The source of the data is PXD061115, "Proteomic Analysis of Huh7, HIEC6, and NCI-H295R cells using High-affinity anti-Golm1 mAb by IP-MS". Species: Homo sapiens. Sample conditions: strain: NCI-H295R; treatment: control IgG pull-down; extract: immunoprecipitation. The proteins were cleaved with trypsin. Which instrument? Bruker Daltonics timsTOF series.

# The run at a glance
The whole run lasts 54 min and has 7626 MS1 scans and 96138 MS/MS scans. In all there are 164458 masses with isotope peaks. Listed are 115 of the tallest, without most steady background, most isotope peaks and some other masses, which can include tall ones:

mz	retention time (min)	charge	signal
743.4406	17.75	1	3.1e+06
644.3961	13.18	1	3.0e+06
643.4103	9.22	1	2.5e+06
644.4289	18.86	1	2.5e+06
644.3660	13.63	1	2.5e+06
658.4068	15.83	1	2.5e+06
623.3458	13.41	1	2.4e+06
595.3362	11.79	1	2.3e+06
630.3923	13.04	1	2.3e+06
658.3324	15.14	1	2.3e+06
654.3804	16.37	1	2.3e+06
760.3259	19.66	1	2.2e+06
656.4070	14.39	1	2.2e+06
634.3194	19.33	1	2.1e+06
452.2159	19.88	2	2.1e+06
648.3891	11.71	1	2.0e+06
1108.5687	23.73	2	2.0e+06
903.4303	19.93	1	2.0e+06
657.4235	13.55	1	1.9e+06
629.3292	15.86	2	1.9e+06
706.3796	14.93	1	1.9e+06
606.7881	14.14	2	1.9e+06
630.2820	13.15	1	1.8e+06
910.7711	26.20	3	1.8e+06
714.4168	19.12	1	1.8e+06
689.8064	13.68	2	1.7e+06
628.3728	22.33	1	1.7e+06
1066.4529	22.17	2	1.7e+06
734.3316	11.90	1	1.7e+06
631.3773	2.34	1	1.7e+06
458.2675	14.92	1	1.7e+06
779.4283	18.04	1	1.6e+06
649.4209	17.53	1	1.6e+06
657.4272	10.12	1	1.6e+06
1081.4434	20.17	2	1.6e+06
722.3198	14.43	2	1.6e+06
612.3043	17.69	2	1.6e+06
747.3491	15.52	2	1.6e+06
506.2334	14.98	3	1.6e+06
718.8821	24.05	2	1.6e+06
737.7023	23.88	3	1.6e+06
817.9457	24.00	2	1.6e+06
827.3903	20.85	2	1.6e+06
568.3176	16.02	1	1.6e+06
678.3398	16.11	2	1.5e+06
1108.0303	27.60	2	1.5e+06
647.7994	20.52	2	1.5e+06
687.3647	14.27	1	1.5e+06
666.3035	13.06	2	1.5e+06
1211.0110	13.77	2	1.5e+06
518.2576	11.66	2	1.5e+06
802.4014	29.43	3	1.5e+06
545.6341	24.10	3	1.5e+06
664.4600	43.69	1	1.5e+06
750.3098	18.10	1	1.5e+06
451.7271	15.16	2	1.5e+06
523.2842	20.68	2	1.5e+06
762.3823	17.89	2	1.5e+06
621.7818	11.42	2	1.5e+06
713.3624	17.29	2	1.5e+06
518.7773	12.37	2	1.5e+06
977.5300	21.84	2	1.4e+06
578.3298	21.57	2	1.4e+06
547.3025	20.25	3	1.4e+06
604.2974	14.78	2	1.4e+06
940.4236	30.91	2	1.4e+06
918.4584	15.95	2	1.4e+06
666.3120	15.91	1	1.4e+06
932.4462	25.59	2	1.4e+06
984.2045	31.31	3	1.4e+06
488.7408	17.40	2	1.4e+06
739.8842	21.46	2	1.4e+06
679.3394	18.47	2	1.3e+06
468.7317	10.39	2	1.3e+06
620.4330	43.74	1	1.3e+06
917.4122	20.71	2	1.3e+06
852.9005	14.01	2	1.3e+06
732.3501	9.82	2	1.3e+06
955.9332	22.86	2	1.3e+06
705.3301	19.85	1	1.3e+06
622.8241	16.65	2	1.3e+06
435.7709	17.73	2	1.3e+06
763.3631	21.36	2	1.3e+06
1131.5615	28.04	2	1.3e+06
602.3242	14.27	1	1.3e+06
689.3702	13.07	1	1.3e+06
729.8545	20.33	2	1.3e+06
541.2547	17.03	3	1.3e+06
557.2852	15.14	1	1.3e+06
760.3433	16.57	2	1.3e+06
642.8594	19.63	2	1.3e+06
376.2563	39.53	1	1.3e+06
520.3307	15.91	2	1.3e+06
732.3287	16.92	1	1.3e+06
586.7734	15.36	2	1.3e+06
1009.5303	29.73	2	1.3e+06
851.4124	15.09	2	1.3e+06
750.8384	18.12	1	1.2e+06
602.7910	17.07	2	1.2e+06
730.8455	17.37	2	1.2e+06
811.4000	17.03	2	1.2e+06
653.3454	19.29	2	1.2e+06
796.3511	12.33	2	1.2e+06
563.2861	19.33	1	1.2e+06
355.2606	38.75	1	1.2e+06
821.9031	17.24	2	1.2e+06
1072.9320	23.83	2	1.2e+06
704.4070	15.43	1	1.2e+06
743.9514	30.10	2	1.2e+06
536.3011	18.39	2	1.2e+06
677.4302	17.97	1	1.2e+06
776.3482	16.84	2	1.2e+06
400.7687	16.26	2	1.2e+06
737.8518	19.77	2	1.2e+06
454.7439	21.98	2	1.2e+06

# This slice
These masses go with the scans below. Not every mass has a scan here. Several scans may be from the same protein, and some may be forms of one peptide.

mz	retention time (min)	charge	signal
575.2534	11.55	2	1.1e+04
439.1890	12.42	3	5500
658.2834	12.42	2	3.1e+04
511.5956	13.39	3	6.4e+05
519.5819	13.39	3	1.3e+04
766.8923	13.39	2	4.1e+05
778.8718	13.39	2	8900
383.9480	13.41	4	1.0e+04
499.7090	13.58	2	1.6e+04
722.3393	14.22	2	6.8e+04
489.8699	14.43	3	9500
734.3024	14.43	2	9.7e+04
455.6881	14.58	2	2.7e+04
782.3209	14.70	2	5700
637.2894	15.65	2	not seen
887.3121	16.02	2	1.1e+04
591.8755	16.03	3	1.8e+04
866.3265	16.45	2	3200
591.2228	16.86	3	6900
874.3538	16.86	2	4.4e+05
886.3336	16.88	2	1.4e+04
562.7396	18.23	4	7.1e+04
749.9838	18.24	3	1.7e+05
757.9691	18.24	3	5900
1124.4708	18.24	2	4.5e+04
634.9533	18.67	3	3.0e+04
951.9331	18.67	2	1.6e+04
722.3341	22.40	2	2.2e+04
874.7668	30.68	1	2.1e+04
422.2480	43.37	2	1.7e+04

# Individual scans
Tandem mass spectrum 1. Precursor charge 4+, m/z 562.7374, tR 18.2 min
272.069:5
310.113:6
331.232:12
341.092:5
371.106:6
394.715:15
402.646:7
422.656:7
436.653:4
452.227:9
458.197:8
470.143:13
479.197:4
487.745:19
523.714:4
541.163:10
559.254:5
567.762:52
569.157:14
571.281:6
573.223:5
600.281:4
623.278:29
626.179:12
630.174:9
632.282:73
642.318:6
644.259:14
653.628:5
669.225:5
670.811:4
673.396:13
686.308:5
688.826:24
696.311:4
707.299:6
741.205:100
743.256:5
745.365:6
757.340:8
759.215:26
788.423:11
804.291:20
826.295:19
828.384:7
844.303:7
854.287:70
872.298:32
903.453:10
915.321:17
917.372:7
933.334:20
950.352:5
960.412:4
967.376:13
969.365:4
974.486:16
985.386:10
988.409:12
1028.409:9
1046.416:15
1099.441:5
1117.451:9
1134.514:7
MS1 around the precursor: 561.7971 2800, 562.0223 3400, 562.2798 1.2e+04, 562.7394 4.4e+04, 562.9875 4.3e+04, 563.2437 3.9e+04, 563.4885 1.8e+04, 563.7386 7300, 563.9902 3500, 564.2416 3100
Top hit: EC[Carbamidomethyl]C[Carbamidomethyl]HGDLLEC[Carbamidomethyl]ADDRADLAK (prob. 0.99)
From: Albumin (ALB, P02769, Bos taurus), a common contaminant
Labelled peaks: 272.07 is b2-H2O, 310.11 is internal HGD, 331.23 is y3, 371.11 is b6-H2O++, 394.72 is y7++, 436.65 is b7++, 452.23 is y8++, 458.20 is internal ADDR, 470.14 is internal C[Carbamidomethyl]HGD, 487.75 is y9++, 559.25 is y10-NH3++, 567.76 is y10++, 569.16 is b4-H2O, 600.28 is y16+++, 623.28 is y11-H2O++, 626.18 is b5-H2O, 632.28 is y11++, 653.63 is y17+++, 673.40 is y6, 688.83 is y12++, 741.21 is b6-H2O, 745.37 is y13++, 759.22 is b6, 788.42 is y7, 844.30 is a7, 854.29 is b7-H2O, 872.30 is b7, 903.45 is y8, 950.35 is b16-H2O++, 967.38 is b8-H2O, 974.49 is y9, 985.39 is b8, 1134.51 is y10

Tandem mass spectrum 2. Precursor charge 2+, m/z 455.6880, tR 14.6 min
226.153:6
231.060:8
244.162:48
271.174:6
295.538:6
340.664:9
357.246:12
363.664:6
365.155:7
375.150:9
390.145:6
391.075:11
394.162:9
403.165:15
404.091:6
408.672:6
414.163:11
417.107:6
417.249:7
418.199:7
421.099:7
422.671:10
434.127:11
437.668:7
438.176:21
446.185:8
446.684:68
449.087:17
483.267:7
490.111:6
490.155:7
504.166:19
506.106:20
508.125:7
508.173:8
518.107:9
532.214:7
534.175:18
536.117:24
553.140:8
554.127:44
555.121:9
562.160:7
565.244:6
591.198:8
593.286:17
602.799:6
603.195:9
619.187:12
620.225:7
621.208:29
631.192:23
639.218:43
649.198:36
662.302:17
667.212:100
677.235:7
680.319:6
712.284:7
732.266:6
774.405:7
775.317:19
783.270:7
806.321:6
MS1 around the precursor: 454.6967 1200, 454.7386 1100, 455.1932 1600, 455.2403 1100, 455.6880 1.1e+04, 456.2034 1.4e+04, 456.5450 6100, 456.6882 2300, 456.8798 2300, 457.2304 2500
Top hit: DDSPDLPK with an aluminium ion in place of three protons (+23.958 Da) (unlocalised) (prob. 0.90)
From: Albumin (ALB, P02769, Bos taurus), a common contaminant
Labelled peaks: 226.15 is y2-H2O, 231.06 is b2, 244.16 is y2, 340.66 is y6++, 357.25 is y3, 446.68 is p-H2O++, 536.12 is b5-H2O, 554.13 is b5, 593.29 is y5, 639.22 is a6, 649.20 is b6-H2O, 662.30 is y6-H2O, 667.21 is b6, 680.32 is y6

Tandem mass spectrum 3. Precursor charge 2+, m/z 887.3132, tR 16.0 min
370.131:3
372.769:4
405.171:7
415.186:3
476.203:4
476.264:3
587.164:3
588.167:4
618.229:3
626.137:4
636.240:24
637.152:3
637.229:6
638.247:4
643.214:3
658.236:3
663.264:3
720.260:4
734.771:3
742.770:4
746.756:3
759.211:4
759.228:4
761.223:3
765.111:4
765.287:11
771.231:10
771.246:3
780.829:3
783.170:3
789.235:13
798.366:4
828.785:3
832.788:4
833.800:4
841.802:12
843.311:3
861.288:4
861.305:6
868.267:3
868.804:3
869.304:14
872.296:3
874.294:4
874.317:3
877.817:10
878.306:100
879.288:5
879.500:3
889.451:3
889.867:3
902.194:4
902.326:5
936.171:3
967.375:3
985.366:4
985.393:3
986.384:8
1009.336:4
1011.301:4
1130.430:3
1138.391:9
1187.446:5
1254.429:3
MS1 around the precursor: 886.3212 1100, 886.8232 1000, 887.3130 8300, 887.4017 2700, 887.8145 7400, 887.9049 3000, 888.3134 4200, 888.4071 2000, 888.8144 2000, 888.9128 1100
Top hit: unassigned

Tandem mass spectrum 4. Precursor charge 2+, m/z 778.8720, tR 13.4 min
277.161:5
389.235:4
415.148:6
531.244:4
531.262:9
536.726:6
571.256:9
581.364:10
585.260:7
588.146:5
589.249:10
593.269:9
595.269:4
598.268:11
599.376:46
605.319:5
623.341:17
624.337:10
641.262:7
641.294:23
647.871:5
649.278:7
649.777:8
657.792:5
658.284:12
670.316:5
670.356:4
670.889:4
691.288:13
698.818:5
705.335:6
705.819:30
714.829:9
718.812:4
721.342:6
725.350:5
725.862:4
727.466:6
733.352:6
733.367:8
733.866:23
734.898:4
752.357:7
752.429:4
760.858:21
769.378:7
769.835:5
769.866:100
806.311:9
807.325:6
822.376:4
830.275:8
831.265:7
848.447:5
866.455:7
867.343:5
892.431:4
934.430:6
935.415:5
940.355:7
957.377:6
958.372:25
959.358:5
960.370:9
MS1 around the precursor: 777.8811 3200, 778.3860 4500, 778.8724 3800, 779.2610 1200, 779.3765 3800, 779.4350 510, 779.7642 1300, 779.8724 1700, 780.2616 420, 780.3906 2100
Top hit: LKEC[Carbamidomethyl]C[Carbamidomethyl]DKPLLEK and an aluminium ion in place of three protons (+23.958 Da), position not fixed by the fragments (prob. 0.90)
From: Albumin (ALB, P02769, Bos taurus), a common contaminant
Labelled peaks: 389.24 is y3, 531.26 is b4, 581.36 is y5-H2O, 588.15 is internal C[Carbamidomethyl]C[Carbamidomethyl]D[Cation:Al]K, 599.38 is y5, 641.29 is b10++, 649.28 is y10-H2O++, 649.78 is y10-NH3++, 658.28 is y10++, 691.29 is b5, 705.82 is b11++, 727.47 is y6, 769.87 is p-H2O++, 830.28 is b6, 848.45 is y7-H2O, 866.46 is y7, 940.36 is b7-H2O, 958.37 is b7

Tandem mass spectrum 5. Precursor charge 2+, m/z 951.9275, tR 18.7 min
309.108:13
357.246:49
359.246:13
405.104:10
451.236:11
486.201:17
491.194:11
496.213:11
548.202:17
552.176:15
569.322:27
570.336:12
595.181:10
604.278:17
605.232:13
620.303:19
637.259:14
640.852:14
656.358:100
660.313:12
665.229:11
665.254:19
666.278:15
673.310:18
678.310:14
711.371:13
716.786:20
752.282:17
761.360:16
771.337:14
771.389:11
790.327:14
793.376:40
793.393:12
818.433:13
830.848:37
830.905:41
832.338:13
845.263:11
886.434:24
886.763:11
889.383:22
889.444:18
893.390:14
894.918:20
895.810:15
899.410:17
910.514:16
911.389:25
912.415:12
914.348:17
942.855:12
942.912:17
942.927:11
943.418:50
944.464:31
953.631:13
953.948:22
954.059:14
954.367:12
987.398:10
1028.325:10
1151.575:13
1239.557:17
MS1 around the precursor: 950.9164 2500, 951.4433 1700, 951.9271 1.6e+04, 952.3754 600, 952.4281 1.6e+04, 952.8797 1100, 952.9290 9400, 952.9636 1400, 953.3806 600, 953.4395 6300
Top hit: N[Deamidated]EC[Carbamidomethyl]FLSHKDDSPDLPK (prob. 0.95)
From: Albumin (ALB, P02769, Bos taurus), a common contaminant
Labelled peaks: 357.25 is y3, 405.10 is b3, 496.21 is internal HKDD, 552.18 is b4, 569.32 is y5, 637.26 is a5, 656.36 is y6, 665.25 is b5, 752.28 is b6, 771.39 is y7, 942.93 is p-H2O++, 943.42 is p-NH3++, 1151.58 is y10

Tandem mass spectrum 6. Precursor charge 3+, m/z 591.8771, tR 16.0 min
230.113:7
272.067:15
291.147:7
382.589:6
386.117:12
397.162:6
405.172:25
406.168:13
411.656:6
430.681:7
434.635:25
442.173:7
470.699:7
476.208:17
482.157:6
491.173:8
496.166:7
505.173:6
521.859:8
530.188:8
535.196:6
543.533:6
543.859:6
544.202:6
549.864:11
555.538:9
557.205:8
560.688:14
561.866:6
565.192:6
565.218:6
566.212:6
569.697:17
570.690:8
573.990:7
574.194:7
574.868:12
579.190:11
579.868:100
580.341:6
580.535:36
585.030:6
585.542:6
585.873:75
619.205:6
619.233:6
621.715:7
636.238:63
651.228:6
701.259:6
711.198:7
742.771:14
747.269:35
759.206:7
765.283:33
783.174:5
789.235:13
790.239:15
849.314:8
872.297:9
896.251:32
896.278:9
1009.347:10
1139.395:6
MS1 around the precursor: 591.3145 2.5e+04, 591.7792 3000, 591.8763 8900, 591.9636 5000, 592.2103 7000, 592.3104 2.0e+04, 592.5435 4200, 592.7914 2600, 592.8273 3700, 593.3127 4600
Top hit: EC[Carbamidomethyl]C[Carbamidomethyl]HGDLLEC[Carbamidomethyl]ADDR, carrying an aluminium ion in place of three protons (+23.958 Da) at an undetermined site (prob. 0.90)
From: Albumin (ALB, P02769, Bos taurus), a common contaminant
Labelled peaks: 272.07 is b2-H2O, 405.17 is y3, 430.68 is y7-H2O++, 442.17 is y11+++, 476.21 is y4, 496.17 is b8-H2O++, 505.17 is b8++, 557.21 is y9-NH3++, 560.69 is b9-H2O++, 569.70 is b9++, 585.87 is p-H2O+++, 619.21 is y5-NH3, 636.24 is y5, 742.77 is y12++, 747.27 is y6-H2O, 765.28 is y6, 783.17 is b6, 896.25 is b7, 1009.35 is b8

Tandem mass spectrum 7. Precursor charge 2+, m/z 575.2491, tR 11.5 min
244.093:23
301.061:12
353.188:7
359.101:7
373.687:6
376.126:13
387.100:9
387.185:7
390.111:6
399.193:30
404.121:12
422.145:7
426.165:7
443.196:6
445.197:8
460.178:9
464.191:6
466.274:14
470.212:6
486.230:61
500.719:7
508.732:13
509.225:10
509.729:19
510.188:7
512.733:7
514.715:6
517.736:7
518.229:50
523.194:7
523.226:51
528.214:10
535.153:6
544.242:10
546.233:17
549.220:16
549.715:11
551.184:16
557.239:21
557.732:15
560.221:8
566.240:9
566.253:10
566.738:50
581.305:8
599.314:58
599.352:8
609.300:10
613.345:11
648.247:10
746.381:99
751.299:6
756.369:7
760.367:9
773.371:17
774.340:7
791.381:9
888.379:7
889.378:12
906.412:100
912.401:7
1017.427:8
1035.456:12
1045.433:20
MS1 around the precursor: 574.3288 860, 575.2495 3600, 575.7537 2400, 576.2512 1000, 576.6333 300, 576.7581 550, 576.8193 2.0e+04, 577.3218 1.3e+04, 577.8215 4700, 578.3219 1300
Top hit: NEC[Carbamidomethyl]FLSHKD (prob. 0.99)
From: Albumin (ALB, P02769, Bos taurus), a common contaminant
Labelled peaks: 244.09 is b2, 376.13 is a3, 387.10 is b3-NH3, 399.19 is y3, 404.12 is b3, 445.20 is y7-NH3++, 466.27 is internal LSHK, 486.23 is y4, 508.73 is b8++, 509.23 is y8-H2O++, 518.23 is y8++, 523.19 is a4, 551.18 is b4, 566.25 is p-H2O++, 566.74 is p-NH3++, 581.31 is y5-H2O, 599.31 is y5, 746.38 is y6, 751.30 is b6, 888.38 is b7, 889.38 is y7-NH3, 906.41 is y7, 1017.43 is y8-H2O, 1035.46 is y8

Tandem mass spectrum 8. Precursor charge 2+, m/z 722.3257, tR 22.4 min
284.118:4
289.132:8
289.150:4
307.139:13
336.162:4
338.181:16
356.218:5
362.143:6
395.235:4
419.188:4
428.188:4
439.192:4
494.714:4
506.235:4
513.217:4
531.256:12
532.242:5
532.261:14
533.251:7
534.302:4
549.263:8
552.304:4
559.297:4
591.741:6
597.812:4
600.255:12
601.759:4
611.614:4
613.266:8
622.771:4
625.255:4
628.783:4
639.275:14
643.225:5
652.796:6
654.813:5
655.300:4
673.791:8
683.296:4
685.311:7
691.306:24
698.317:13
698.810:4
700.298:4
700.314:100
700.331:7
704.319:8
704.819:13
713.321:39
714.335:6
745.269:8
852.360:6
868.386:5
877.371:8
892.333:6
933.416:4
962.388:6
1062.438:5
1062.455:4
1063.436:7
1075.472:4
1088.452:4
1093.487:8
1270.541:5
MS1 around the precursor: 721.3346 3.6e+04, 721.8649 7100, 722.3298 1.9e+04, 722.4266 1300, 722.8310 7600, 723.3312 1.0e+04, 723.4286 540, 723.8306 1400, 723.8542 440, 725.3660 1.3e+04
Top hit: SLHTLFGDELC[Carbamidomethyl]K with an aluminium ion in place of three protons (+23.958 Da) (unlocalised) (prob. 0.40)
From: Albumin (ALB, P02769, Bos taurus), a common contaminant, if the peptide is right
Labelled peaks: 289.13 is y2-H2O, 307.14 is y2, 338.18 is b3, 439.19 is b8-H2O++, 531.26 is y4-H2O, 532.24 is y4-NH3, 534.30 is b5-H2O, 549.26 is y4, 552.30 is b5, 613.27 is y10-H2O++, 713.32 is p-H2O++, 745.27 is y6, 877.37 is b8-H2O, 892.33 is y7, 1088.45 is y9-H2O

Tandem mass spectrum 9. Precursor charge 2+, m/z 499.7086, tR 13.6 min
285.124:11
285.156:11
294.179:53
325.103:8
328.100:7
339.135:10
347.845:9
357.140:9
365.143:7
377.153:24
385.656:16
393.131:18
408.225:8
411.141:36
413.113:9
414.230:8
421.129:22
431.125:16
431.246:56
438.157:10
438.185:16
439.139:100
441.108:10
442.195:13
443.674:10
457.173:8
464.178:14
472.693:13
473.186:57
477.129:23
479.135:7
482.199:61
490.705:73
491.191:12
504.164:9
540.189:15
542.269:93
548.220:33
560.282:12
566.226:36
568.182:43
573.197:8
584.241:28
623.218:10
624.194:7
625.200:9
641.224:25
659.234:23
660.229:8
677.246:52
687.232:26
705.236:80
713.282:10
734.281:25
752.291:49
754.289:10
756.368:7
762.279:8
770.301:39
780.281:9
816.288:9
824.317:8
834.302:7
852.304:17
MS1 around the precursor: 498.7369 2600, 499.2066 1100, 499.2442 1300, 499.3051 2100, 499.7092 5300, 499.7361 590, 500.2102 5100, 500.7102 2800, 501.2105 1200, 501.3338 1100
Top hit: DLGEEHFK + an aluminium ion in place of three protons (+23.958 Da) (site open) (prob. 0.90)
From: Albumin (ALB, P02769, Bos taurus), a common contaminant
Labelled peaks: 294.18 is y2, 357.14 is y5++, 385.66 is y6++, 411.14 is a4, 421.13 is b4-H2O, 431.25 is y3, 439.14 is b4, 442.20 is y7++, 477.13 is internal GE[Cation:Al]EH, 490.71 is p-H2O++, 491.19 is p-NH3++, 540.19 is a5, 542.27 is y4-H2O, 560.28 is y4, 568.18 is b5, 677.25 is a6, 687.23 is b6-H2O, 705.24 is b6, 713.28 is y5, 752.29 is y6-H2O, 770.30 is y6, 824.32 is a7, 834.30 is b7-H2O, 852.30 is b7

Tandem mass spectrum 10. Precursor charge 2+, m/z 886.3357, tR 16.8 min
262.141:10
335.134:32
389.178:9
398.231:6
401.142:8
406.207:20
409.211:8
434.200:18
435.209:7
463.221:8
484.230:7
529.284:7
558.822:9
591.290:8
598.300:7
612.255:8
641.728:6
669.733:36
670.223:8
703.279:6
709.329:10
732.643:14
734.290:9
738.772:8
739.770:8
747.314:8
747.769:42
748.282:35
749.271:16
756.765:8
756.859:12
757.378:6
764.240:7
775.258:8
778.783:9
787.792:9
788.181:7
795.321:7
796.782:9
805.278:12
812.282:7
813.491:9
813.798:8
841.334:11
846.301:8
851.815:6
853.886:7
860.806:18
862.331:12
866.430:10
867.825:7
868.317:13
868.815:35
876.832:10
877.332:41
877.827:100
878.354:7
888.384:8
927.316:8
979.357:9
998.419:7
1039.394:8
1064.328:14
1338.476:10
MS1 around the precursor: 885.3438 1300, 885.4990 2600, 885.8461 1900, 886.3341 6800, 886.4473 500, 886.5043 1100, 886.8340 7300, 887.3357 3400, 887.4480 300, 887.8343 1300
Top hit: no reliable match

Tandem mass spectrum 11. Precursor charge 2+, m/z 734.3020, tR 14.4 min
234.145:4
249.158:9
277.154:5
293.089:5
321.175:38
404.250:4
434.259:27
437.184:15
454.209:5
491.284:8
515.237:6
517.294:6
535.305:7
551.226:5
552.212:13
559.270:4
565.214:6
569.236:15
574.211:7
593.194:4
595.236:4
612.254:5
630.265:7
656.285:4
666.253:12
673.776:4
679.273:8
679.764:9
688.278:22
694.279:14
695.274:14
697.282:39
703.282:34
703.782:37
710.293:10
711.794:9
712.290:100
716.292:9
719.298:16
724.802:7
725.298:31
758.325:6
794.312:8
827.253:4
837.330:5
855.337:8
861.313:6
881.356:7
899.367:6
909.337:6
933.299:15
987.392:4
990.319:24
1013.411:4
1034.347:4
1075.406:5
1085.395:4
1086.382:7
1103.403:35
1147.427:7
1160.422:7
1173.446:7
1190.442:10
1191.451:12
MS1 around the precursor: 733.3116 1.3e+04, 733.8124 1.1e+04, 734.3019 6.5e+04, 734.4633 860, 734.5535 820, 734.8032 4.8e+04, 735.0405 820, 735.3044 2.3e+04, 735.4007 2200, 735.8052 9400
Top hit: YIC[Carbamidomethyl]DNQDTISSK with an aluminium ion in place of three protons (+23.958 Da) (unlocalised) (prob. 0.90)
From: Albumin (ALB, P02769, Bos taurus), a common contaminant
Labelled peaks: 234.15 is y2, 249.16 is a2, 277.15 is b2, 321.18 is y3, 434.26 is y4, 437.18 is b3, 517.29 is y5-H2O, 535.31 is y5, 552.21 is b4, 656.29 is y6-H2O, 666.25 is b5, 725.30 is p-H2O++, 794.31 is b6, 899.37 is y8-NH3, 933.30 is b7, 1013.41 is y9-H2O, 1034.35 is b8, 1147.43 is b9, 1173.45 is y10-H2O, 1191.45 is y10

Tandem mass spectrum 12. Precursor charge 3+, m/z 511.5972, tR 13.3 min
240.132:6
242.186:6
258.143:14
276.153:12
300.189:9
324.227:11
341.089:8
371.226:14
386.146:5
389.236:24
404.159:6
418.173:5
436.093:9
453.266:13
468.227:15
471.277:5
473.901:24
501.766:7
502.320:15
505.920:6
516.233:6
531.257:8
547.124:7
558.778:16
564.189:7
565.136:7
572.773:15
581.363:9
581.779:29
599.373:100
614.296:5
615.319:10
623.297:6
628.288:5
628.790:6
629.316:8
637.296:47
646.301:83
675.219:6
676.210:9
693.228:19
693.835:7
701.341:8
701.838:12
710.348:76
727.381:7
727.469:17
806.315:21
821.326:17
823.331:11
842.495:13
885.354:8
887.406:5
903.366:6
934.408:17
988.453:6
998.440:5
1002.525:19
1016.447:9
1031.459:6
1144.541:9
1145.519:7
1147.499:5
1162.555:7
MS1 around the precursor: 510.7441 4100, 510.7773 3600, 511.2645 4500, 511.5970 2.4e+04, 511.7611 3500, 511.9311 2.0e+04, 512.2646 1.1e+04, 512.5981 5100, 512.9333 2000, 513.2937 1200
Against scan 4, the neutral mass is about 23.96 Da lighter. The peaks in common include scan 4's b4, y3, y5 and y6. Moved by the same mass, divided by the ion's charge: scan 4's b6 to 806.32, b7 to 934.41, b10++ to 629.32, b11++ to 693.84, y7 to 842.50.
Top hit: LKEC[Carbamidomethyl]C[Carbamidomethyl]DKPLLEK (prob. 0.99)
From: Albumin (ALB, P02769, Bos taurus), a common contaminant
Labelled peaks: 242.19 is b2, 258.14 is y2-H2O, 276.15 is y2, 300.19 is y5++, 324.23 is internal PLL, 371.23 is b3, 389.24 is y3, 404.16 is internal C[Carbamidomethyl]DK, 418.17 is internal KEC[Carbamidomethyl], 436.09 is internal C[Carbamidomethyl]C[Carbamidomethyl]D, 453.27 is internal PLLE, 473.90 is y11+++, 501.77 is y8++, 502.32 is y4, 505.92 is p-NH3+++, 516.23 is b8++, 531.26 is b4, 564.19 is internal C[Carbamidomethyl]C[Carbamidomethyl]DK, 565.14 is internal EC[Carbamidomethyl]C[Carbamidomethyl]D, 572.77 is b9++, 581.36 is y5-H2O, 581.78 is y9++, 599.37 is y5, 629.32 is b10++, 637.30 is y10-H2O++, 646.30 is y10++, 693.84 is b11++, 701.34 is y11-H2O++, 701.84 is y11-NH3++, 710.35 is y11++, 727.47 is y6, 806.32 is b6, 842.50 is y7, 934.41 is b7, 1002.53 is y8, 1031.46 is b8, 1144.54 is b9, 1145.52 is y9-NH3, 1162.56 is y9

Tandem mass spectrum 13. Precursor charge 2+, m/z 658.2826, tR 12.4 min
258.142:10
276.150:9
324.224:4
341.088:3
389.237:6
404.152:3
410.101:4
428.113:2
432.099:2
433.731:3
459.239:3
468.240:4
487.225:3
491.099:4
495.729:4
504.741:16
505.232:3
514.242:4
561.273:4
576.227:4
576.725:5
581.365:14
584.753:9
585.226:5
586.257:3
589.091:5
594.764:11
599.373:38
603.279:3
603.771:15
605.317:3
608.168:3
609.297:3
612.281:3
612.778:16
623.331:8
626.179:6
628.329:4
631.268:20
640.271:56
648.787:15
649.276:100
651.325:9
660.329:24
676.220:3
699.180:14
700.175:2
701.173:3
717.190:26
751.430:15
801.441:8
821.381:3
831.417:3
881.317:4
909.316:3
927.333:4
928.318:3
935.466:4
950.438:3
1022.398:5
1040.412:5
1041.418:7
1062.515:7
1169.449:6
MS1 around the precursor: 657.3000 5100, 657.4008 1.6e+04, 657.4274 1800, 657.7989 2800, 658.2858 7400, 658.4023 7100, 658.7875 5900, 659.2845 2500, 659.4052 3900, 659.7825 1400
Against scan 4, this peptide measures about 241.18 Da lighter. Shared peaks include that scan's y3 and y5. Shifted by that mass, divided by the ion's charge: that scan's b6 to 589.09 (b4 here), b7 to 717.19 (b5 here), b11++ to 585.23 (b9++ here).
Top hit: EC[Carbamidomethyl]C[Carbamidomethyl]DKPLLEK and an aluminium ion in place of three protons (+23.958 Da), position not fixed by the fragments (prob. 0.90)
From: Albumin (ALB, P02769, Bos taurus), a common contaminant
Labelled peaks: 258.14 is y2-H2O, 276.15 is y2, 324.22 is internal PLL, 389.24 is y3, 428.11 is internal C[Carbamidomethyl]D[Cation:Al]K, 432.10 is b3-H2O, 433.73 is y7++, 504.74 is y8-H2O++, 505.23 is y8-NH3++, 576.23 is b9-H2O++, 576.73 is b9-NH3++, 581.37 is y5-H2O, 584.75 is y9-H2O++, 585.23 is b9++, 589.09 is b4, 599.37 is y5, 649.28 is p-H2O++, 699.18 is b5-H2O, 700.18 is b5-NH3, 717.19 is b5, 909.32 is b7-H2O, 927.33 is b7, 1022.40 is b8-H2O, 1040.41 is b8, 1169.45 is b9

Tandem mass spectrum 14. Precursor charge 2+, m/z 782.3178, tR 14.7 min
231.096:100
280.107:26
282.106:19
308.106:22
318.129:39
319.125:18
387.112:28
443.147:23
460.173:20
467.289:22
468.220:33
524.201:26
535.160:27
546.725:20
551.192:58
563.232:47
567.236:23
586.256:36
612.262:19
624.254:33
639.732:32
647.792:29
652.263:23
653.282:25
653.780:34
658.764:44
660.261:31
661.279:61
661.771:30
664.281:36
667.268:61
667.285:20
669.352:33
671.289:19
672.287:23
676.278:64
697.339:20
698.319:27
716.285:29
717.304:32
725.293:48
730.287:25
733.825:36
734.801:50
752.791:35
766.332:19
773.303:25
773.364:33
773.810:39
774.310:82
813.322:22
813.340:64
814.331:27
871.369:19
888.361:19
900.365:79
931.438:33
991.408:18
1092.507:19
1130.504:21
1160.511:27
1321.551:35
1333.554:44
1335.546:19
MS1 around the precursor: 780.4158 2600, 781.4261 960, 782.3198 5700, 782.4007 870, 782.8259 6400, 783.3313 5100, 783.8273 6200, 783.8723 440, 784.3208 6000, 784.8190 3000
Compared with scan 7, this peptide measures about 414.14 Da heavier. Recurring here: that scan's b4 and b7. Shifted by that mass, divided by the ion's charge: scan 7's y3 to 813.34 (y7 here), y4 to 900.37 (y8 here), y6 to 1160.51 (y10 here), y8++ to 725.29 (y12++ here).
Top hit: NEC[Carbamidomethyl]FLSHKDDSPD (prob. 0.99)
From: Albumin (ALB, P02769, Bos taurus), a common contaminant
Labelled peaks: 231.10 is y2, 318.13 is y3, 468.22 is internal SHKD, 551.19 is b4, 652.26 is y11-NH3++, 658.76 is b11-NH3++, 664.28 is b5, 667.29 is b11++, 676.28 is y6, 716.29 is y12-H2O++, 725.29 is y12++, 773.30 is p-H2O++, 773.81 is p-NH3++, 813.34 is y7, 888.36 is b7, 900.37 is y8, 1160.51 is y10, 1333.55 is b11

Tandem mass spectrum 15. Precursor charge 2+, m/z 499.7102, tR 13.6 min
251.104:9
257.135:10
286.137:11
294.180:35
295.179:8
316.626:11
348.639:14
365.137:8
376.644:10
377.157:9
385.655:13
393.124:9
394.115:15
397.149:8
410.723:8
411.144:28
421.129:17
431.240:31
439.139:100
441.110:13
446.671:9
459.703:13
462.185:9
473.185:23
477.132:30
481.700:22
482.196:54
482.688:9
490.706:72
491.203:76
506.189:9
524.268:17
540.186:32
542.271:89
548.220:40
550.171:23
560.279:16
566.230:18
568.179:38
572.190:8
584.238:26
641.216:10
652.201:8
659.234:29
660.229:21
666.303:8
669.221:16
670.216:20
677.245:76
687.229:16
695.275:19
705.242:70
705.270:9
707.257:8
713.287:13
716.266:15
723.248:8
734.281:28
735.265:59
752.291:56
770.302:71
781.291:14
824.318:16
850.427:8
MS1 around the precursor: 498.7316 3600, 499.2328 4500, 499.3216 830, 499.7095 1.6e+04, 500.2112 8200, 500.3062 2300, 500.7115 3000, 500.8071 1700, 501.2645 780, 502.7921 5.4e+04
The same precursor as scan 9 and at about the same time. The peaks in common include scan 9's b5, b6, y2, y3, y4, y5, y6 and y6++.
Top hit: DLGEEHFK plus an aluminium ion in place of three protons (+23.958 Da), site not determined (prob. 0.90)
From: Albumin (ALB, P02769, Bos taurus), a common contaminant
Labelled peaks: 286.14 is b3, 294.18 is y2, 376.64 is y6-H2O++, 385.66 is y6++, 411.14 is a4, 421.13 is b4-H2O, 431.24 is y3, 439.14 is b4, 477.13 is internal GE[Cation:Al]EH, 490.71 is p-H2O++, 491.20 is p-NH3++, 540.19 is a5, 542.27 is y4-H2O, 550.17 is b5-H2O, 560.28 is y4, 568.18 is b5, 677.25 is a6, 687.23 is b6-H2O, 695.28 is y5-H2O, 705.24 is b6, 713.29 is y5, 752.29 is y6-H2O, 770.30 is y6

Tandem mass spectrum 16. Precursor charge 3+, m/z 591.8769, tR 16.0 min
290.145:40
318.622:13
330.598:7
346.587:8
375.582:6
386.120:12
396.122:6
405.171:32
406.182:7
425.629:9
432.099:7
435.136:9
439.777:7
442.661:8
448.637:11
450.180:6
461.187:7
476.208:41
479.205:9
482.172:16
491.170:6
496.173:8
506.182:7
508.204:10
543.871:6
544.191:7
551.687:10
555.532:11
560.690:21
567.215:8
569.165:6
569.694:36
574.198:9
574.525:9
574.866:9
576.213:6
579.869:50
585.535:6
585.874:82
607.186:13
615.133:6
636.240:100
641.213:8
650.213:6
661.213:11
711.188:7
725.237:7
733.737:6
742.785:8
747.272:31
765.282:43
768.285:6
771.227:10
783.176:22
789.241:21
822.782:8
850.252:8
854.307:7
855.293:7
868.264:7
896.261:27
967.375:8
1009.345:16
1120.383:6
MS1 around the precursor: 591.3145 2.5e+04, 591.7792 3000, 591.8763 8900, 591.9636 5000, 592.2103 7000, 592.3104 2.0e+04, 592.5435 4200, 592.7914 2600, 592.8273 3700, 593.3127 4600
Top hit: no peptide assigned

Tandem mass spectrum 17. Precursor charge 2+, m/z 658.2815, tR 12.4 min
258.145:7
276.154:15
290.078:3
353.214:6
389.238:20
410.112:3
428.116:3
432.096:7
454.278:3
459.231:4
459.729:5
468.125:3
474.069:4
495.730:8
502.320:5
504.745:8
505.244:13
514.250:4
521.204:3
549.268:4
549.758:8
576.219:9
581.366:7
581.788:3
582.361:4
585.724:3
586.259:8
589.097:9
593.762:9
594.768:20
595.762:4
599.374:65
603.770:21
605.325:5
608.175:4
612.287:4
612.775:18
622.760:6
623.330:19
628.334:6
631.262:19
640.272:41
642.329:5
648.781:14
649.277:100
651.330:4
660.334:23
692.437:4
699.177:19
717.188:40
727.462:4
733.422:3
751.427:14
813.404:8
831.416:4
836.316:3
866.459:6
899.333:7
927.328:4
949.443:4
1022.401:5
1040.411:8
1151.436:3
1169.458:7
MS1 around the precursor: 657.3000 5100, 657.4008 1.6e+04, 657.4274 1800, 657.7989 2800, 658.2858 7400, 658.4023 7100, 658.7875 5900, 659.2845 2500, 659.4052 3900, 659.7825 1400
The same precursor as scan 13 and at about the same time. Recurring here: that scan's b4, b5, b7, b8, b9, y2, y3 and y5.
Top hit: EC[Carbamidomethyl]C[Carbamidomethyl]DKPLLEK with an aluminium ion in place of three protons (+23.958 Da) (unlocalised) (prob. 0.90)
From: Albumin (ALB, P02769, Bos taurus), a common contaminant
Labelled peaks: 258.15 is y2-H2O, 276.15 is y2, 290.08 is b2, 389.24 is y3, 428.12 is internal C[Carbamidomethyl]D[Cation:Al]K, 432.10 is b3-H2O, 502.32 is y4, 504.75 is y8-H2O++, 576.22 is b9-H2O++, 581.37 is y5-H2O, 589.10 is b4, 593.76 is y9++, 599.37 is y5, 649.28 is p-H2O++, 699.18 is b5-H2O, 717.19 is b5, 727.46 is y6, 866.46 is y7, 899.33 is a7, 927.33 is b7, 1022.40 is b8-H2O, 1040.41 is b8, 1151.44 is b9-H2O, 1169.46 is b9

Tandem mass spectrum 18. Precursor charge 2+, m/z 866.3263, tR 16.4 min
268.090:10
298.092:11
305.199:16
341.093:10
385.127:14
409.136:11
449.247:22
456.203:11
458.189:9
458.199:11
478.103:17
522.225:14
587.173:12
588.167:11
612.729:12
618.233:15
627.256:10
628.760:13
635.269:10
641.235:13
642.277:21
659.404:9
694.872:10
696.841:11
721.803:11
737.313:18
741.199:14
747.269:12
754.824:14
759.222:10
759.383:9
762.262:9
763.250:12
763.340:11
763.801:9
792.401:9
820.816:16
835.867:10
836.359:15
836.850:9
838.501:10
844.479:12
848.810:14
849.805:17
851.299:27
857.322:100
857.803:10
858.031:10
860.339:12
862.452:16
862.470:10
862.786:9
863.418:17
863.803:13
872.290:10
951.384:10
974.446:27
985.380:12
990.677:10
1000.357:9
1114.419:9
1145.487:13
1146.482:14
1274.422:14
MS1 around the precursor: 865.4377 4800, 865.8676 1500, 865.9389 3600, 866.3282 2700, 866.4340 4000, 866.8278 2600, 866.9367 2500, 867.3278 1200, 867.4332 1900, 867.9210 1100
Top hit: EC[Carbamidomethyl]C[Carbamidomethyl]HGDLLEC[Carbamidomethyl]AD[Dehydrated]DR (prob. 0.45) or EC[Carbamidomethyl]C[Carbamidomethyl]HGDLLEC[Carbamidomethyl]ADD[Dehydrated]R (prob. 0.45)
From: Albumin (ALB, P02769, Bos taurus), a common contaminant
Labelled peaks for the first candidate: 458.20 is y4, 587.17 is b4, 618.23 is y5, 721.80 is y12++, 741.20 is b6-H2O, 747.27 is y6, 759.22 is b6, 857.32 is p-H2O++, 857.80 is p-NH3++, 872.29 is b7, 985.38 is b8, 1114.42 is b9, 1145.49 is y10, 1146.48 is y10 13C

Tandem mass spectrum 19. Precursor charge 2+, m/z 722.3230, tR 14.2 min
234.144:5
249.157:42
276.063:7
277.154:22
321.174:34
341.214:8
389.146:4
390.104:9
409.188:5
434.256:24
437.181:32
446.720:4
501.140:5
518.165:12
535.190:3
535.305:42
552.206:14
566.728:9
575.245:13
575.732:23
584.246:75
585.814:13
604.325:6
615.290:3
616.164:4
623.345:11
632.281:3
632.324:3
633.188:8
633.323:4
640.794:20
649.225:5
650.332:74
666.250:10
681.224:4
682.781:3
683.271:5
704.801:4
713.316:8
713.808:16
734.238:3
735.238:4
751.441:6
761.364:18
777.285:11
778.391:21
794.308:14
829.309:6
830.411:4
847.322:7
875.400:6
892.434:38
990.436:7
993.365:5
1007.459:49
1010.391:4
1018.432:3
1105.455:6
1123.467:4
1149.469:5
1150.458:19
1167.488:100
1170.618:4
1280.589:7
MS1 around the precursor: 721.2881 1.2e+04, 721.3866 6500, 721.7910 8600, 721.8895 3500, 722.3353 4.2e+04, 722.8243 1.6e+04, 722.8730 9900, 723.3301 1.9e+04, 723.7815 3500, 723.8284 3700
Against scan 11, this peptide measures about 23.96 Da lighter. Recurring here: that scan's b3, b4, b5, b6, y2, y3, y4 and y5. Moved by the same mass: that scan's b8 to 1010.39, b9 to 1123.47, y10 to 1167.49.
Top hit: YIC[Carbamidomethyl]DNQDTISSK (prob. 0.99)
From: Albumin (ALB, P02769, Bos taurus), a common contaminant
Labelled peaks: 234.14 is y2, 249.16 is a2, 276.06 is internal C[Carbamidomethyl]D, 277.15 is b2, 321.17 is y3, 389.15 is internal IC[Carbamidomethyl]D, 390.10 is internal C[Carbamidomethyl]DN, 409.19 is a3, 434.26 is y4, 437.18 is b3, 446.72 is y8++, 518.17 is internal C[Carbamidomethyl]DNQ, 535.31 is y5, 552.21 is b4, 575.25 is y10-H2O++, 575.73 is y10-NH3++, 584.25 is y10++, 632.28 is y11-NH3++, 632.32 is y6-H2O, 640.79 is y11++, 649.23 is b5-NH3, 650.33 is y6, 666.25 is b5, 713.32 is p-H2O++, 713.81 is p-NH3++, 761.36 is y7-NH3, 777.29 is b6-NH3, 778.39 is y7, 794.31 is b6, 875.40 is y8-NH3, 892.43 is y8, 990.44 is y9-NH3, 993.37 is b8-NH3, 1007.46 is y9, 1010.39 is b8, 1105.46 is b9-H2O, 1123.47 is b9, 1149.47 is y10-H2O, 1150.46 is y10-NH3, 1167.49 is y10, 1280.59 is y11

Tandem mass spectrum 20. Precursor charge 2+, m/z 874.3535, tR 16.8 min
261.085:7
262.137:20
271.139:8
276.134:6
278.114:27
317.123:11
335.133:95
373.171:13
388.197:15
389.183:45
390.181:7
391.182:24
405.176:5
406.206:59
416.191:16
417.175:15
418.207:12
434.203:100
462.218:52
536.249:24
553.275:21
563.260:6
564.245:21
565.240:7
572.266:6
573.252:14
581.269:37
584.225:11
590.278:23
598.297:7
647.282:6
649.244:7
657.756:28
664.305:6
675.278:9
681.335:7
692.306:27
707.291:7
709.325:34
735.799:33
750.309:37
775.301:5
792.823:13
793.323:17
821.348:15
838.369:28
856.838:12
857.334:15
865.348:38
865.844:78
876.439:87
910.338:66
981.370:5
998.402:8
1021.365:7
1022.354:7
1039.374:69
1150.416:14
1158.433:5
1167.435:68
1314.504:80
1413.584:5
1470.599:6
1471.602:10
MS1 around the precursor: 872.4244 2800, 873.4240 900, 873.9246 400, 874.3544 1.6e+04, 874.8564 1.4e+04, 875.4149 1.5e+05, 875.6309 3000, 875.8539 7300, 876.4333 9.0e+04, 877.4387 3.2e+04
Top hit: YNGVFQEC[Carbamidomethyl]C[Carbamidomethyl]QAEDK (prob. 0.99)
From: Albumin (ALB, P02769, Bos taurus), a common contaminant
Labelled peaks: 261.09 is b2-NH3, 262.14 is y2, 271.14 is internal NGV, 276.13 is internal FQ, 278.11 is b2, 317.12 is b3-H2O, 335.13 is b3, 373.17 is y3-H2O, 391.18 is y3, 405.18 is internal FQE, 406.21 is a4, 416.19 is b4-H2O, 417.18 is b4-NH3, 418.21 is internal NGVF, 434.20 is b4, 462.22 is y4, 553.28 is a5, 563.26 is b5-H2O, 564.25 is b5-NH3, 572.27 is y5-H2O, 573.25 is y5-NH3, 581.27 is b5, 584.23 is y9++, 590.28 is y5, 649.24 is y10-NH3++, 657.76 is y10++, 681.34 is a6, 692.31 is b6-NH3, 707.29 is y11++, 709.33 is b6, 735.80 is y12++, 750.31 is y6, 792.82 is y13++, 793.32 is y13++ 13C, 821.35 is b7-NH3, 838.37 is b7, 865.35 is p-H2O++, 865.84 is p-NH3++, 910.34 is y7, 981.37 is b8-NH3, 998.40 is b8, 1021.37 is y8-H2O, 1022.35 is y8-NH3, 1039.37 is y8, 1150.42 is y9-NH3, 1158.43 is b9, 1167.44 is y9, 1314.50 is y10, 1413.58 is y11, 1470.60 is y12, 1471.60 is y12 13C

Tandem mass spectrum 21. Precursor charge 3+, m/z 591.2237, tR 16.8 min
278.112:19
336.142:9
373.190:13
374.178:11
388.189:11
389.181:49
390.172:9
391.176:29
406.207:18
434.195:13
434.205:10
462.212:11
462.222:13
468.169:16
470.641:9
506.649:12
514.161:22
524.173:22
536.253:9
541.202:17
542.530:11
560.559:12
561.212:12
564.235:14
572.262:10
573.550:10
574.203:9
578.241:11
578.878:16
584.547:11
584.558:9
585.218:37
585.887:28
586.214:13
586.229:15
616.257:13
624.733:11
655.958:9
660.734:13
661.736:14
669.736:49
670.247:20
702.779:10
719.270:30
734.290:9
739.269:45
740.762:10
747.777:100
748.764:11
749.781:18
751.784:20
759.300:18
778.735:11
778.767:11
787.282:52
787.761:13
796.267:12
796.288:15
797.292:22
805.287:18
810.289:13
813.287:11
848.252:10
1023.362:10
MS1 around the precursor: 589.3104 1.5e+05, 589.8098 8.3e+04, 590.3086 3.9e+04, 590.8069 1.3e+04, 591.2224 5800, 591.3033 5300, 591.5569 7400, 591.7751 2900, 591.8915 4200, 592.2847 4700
Top hit: none found

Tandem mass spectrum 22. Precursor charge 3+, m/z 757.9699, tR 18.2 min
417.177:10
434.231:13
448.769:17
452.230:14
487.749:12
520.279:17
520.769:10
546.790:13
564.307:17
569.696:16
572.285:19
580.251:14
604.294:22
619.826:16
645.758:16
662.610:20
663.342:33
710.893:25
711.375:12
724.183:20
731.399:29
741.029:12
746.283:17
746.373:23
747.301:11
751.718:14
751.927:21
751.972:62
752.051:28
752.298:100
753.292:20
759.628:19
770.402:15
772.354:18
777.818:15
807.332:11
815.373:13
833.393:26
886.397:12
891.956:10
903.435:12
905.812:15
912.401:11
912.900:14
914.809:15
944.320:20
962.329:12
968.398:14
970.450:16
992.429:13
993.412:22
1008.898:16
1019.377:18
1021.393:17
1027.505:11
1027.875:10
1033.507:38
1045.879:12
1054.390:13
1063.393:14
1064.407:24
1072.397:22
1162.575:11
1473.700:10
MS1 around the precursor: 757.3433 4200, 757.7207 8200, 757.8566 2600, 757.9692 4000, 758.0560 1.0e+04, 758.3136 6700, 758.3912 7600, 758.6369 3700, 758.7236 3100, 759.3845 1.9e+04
Top hit: EC[Carbamidomethyl]C[Carbamidomethyl]HGDLLEC[Carbamidomethyl]ADDRADLAK plus an aluminium ion in place of three protons (+23.958 Da), site not determined (prob. 0.25)
From: Albumin (ALB, P02769, Bos taurus), a common contaminant, if the peptide is right
Labelled peaks: 452.23 is y8++, 487.75 is y9++, 569.70 is b9++, 751.97 is p-H2O+++, 752.30 is p-NH3+++, 770.40 is y7-H2O, 903.44 is y8, 962.33 is b16-H2O++, 1019.38 is b17-NH3++, 1027.88 is b17++, 1054.39 is b18-H2O++, 1063.39 is b18++

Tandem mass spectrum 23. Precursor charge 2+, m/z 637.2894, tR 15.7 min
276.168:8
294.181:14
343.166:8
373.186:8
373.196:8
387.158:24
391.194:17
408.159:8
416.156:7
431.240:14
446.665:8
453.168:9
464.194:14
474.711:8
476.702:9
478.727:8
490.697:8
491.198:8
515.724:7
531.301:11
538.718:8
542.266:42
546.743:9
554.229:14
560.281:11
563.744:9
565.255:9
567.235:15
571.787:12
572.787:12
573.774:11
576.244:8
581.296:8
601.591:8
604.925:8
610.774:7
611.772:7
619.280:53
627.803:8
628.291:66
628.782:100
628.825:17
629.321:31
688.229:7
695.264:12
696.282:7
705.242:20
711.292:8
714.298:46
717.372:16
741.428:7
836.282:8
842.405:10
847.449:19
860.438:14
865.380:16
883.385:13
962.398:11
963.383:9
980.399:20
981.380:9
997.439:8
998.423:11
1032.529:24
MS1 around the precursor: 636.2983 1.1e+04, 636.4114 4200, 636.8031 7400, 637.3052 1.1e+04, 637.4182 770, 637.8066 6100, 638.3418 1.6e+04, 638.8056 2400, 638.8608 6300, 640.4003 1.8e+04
Compared with scan 15, this peptide measures about 275.16 Da heavier. Recurring here: that scan's y2, y3 and y4. Moved by the same mass: scan 15's b4 to 714.30 (b6 here), b6 to 980.40 (b8 here).
Top hit: FKDLGEEHFK plus an aluminium ion in place of three protons (+23.958 Da), site not determined (prob. 0.90)
From: Albumin (ALB, P02769, Bos taurus), a common contaminant
Labelled peaks: 276.17 is b2, 294.18 is y2, 373.19 is b3-H2O, 391.19 is b3, 431.24 is y3, 490.70 is b8++, 491.20 is y8-NH3++, 542.27 is y4-H2O, 560.28 is y4, 628.29 is p-H2O++, 628.78 is p-NH3++, 695.26 is y5-H2O, 696.28 is b6-H2O, 714.30 is b6, 865.38 is y7-H2O, 883.39 is y7, 962.40 is b8-H2O, 963.38 is b8-NH3, 980.40 is b8, 981.38 is y8-NH3, 998.42 is y8

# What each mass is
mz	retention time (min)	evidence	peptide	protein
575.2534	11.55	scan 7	NEC[Carbamidomethyl]FLSHKD	ALB of Bos taurus, a contaminant
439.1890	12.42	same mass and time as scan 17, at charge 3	EC[Carbamidomethyl]C[Carbamidomethyl]DKPLLEK, carrying an aluminium ion in place of three protons (+23.958 Da) at an undetermined site	ALB of Bos taurus, a contaminant
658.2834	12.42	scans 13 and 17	EC[Carbamidomethyl]C[Carbamidomethyl]DKPLLEK and an aluminium ion in place of three protons (+23.958 Da), position not fixed by the fragments	ALB of Bos taurus, a contaminant
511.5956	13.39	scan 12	LKEC[Carbamidomethyl]C[Carbamidomethyl]DKPLLEK	ALB of Bos taurus, a contaminant
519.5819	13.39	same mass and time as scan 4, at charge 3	LKEC[Carbamidomethyl]C[Carbamidomethyl]DKPLLEK + an aluminium ion in place of three protons (+23.958 Da) (site open)	ALB of Bos taurus, a contaminant
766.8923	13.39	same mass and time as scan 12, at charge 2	LKEC[Carbamidomethyl]C[Carbamidomethyl]DKPLLEK	ALB of Bos taurus, a contaminant
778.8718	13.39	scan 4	LKEC[Carbamidomethyl]C[Carbamidomethyl]DKPLLEK plus an aluminium ion in place of three protons (+23.958 Da), site not determined	ALB of Bos taurus, a contaminant
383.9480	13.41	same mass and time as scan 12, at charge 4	LKEC[Carbamidomethyl]C[Carbamidomethyl]DKPLLEK	ALB of Bos taurus, a contaminant
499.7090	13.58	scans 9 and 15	DLGEEHFK with an aluminium ion in place of three protons (+23.958 Da); the site is not settled	ALB of Bos taurus, a contaminant
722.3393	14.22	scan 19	YIC[Carbamidomethyl]DNQDTISSK	ALB of Bos taurus, a contaminant
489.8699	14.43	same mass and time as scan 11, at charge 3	YIC[Carbamidomethyl]DNQDTISSK plus an aluminium ion in place of three protons (+23.958 Da), site not determined	ALB of Bos taurus, a contaminant
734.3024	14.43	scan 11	YIC[Carbamidomethyl]DNQDTISSK and an aluminium ion in place of three protons (+23.958 Da), position not fixed by the fragments	ALB of Bos taurus, a contaminant
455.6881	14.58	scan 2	DDSPDLPK with an aluminium ion in place of three protons (+23.958 Da); the site is not settled	ALB of Bos taurus, a contaminant
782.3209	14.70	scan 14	NEC[Carbamidomethyl]FLSHKDDSPD	ALB of Bos taurus, a contaminant
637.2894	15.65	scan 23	FKDLGEEHFK with an aluminium ion in place of three protons (+23.958 Da); the site is not settled	ALB of Bos taurus, a contaminant
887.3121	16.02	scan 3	unlabelled	-
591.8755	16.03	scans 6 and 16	EC[Carbamidomethyl]C[Carbamidomethyl]HGDLLEC[Carbamidomethyl]ADDR and an aluminium ion in place of three protons (+23.958 Da), position not fixed by the fragments	ALB of Bos taurus, a contaminant
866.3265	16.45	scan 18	EC[Carbamidomethyl]C[Carbamidomethyl]HGDLLEC[Carbamidomethyl]AD[Dehydrated]DR (site uncertain)	ALB of Bos taurus, a contaminant
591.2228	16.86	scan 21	unlabelled	-
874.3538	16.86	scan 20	YNGVFQEC[Carbamidomethyl]C[Carbamidomethyl]QAEDK	ALB of Bos taurus, a contaminant
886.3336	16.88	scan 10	unlabelled	-
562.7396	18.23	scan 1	EC[Carbamidomethyl]C[Carbamidomethyl]HGDLLEC[Carbamidomethyl]ADDRADLAK	ALB of Bos taurus, a contaminant
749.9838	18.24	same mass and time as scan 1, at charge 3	EC[Carbamidomethyl]C[Carbamidomethyl]HGDLLEC[Carbamidomethyl]ADDRADLAK	ALB of Bos taurus, a contaminant
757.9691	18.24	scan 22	EC[Carbamidomethyl]C[Carbamidomethyl]HGDLLEC[Carbamidomethyl]ADDRADLAK, carrying an aluminium ion in place of three protons (+23.958 Da) at an undetermined site (only a guess)	ALB of Bos taurus, a contaminant, if the peptide is right
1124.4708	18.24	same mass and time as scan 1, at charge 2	EC[Carbamidomethyl]C[Carbamidomethyl]HGDLLEC[Carbamidomethyl]ADDRADLAK	ALB of Bos taurus, a contaminant
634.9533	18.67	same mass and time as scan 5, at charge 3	N[Deamidated]EC[Carbamidomethyl]FLSHKDDSPDLPK	ALB of Bos taurus, a contaminant
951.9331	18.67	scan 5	N[Deamidated]EC[Carbamidomethyl]FLSHKDDSPDLPK	ALB of Bos taurus, a contaminant
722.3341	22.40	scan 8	SLHTLFGDELC[Carbamidomethyl]K and an aluminium ion in place of three protons (+23.958 Da), position not fixed by the fragments (only a guess)	ALB of Bos taurus, a contaminant, if the peptide is right
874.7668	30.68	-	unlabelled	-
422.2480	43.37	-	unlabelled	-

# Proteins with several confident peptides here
- Scans 1, 2, 4, 5, 6, 7, 9, 11, 12, 13, 14, 15, 17, 18, 19, 20 and 23: 12 peptides of Albumin (ALB, P02769, Bos taurus), a common contaminant. These scans cover residues 35-44, 123-138, 184-197 and 267-309 of its 607 residues. Scans 8 and 22 may belong here too.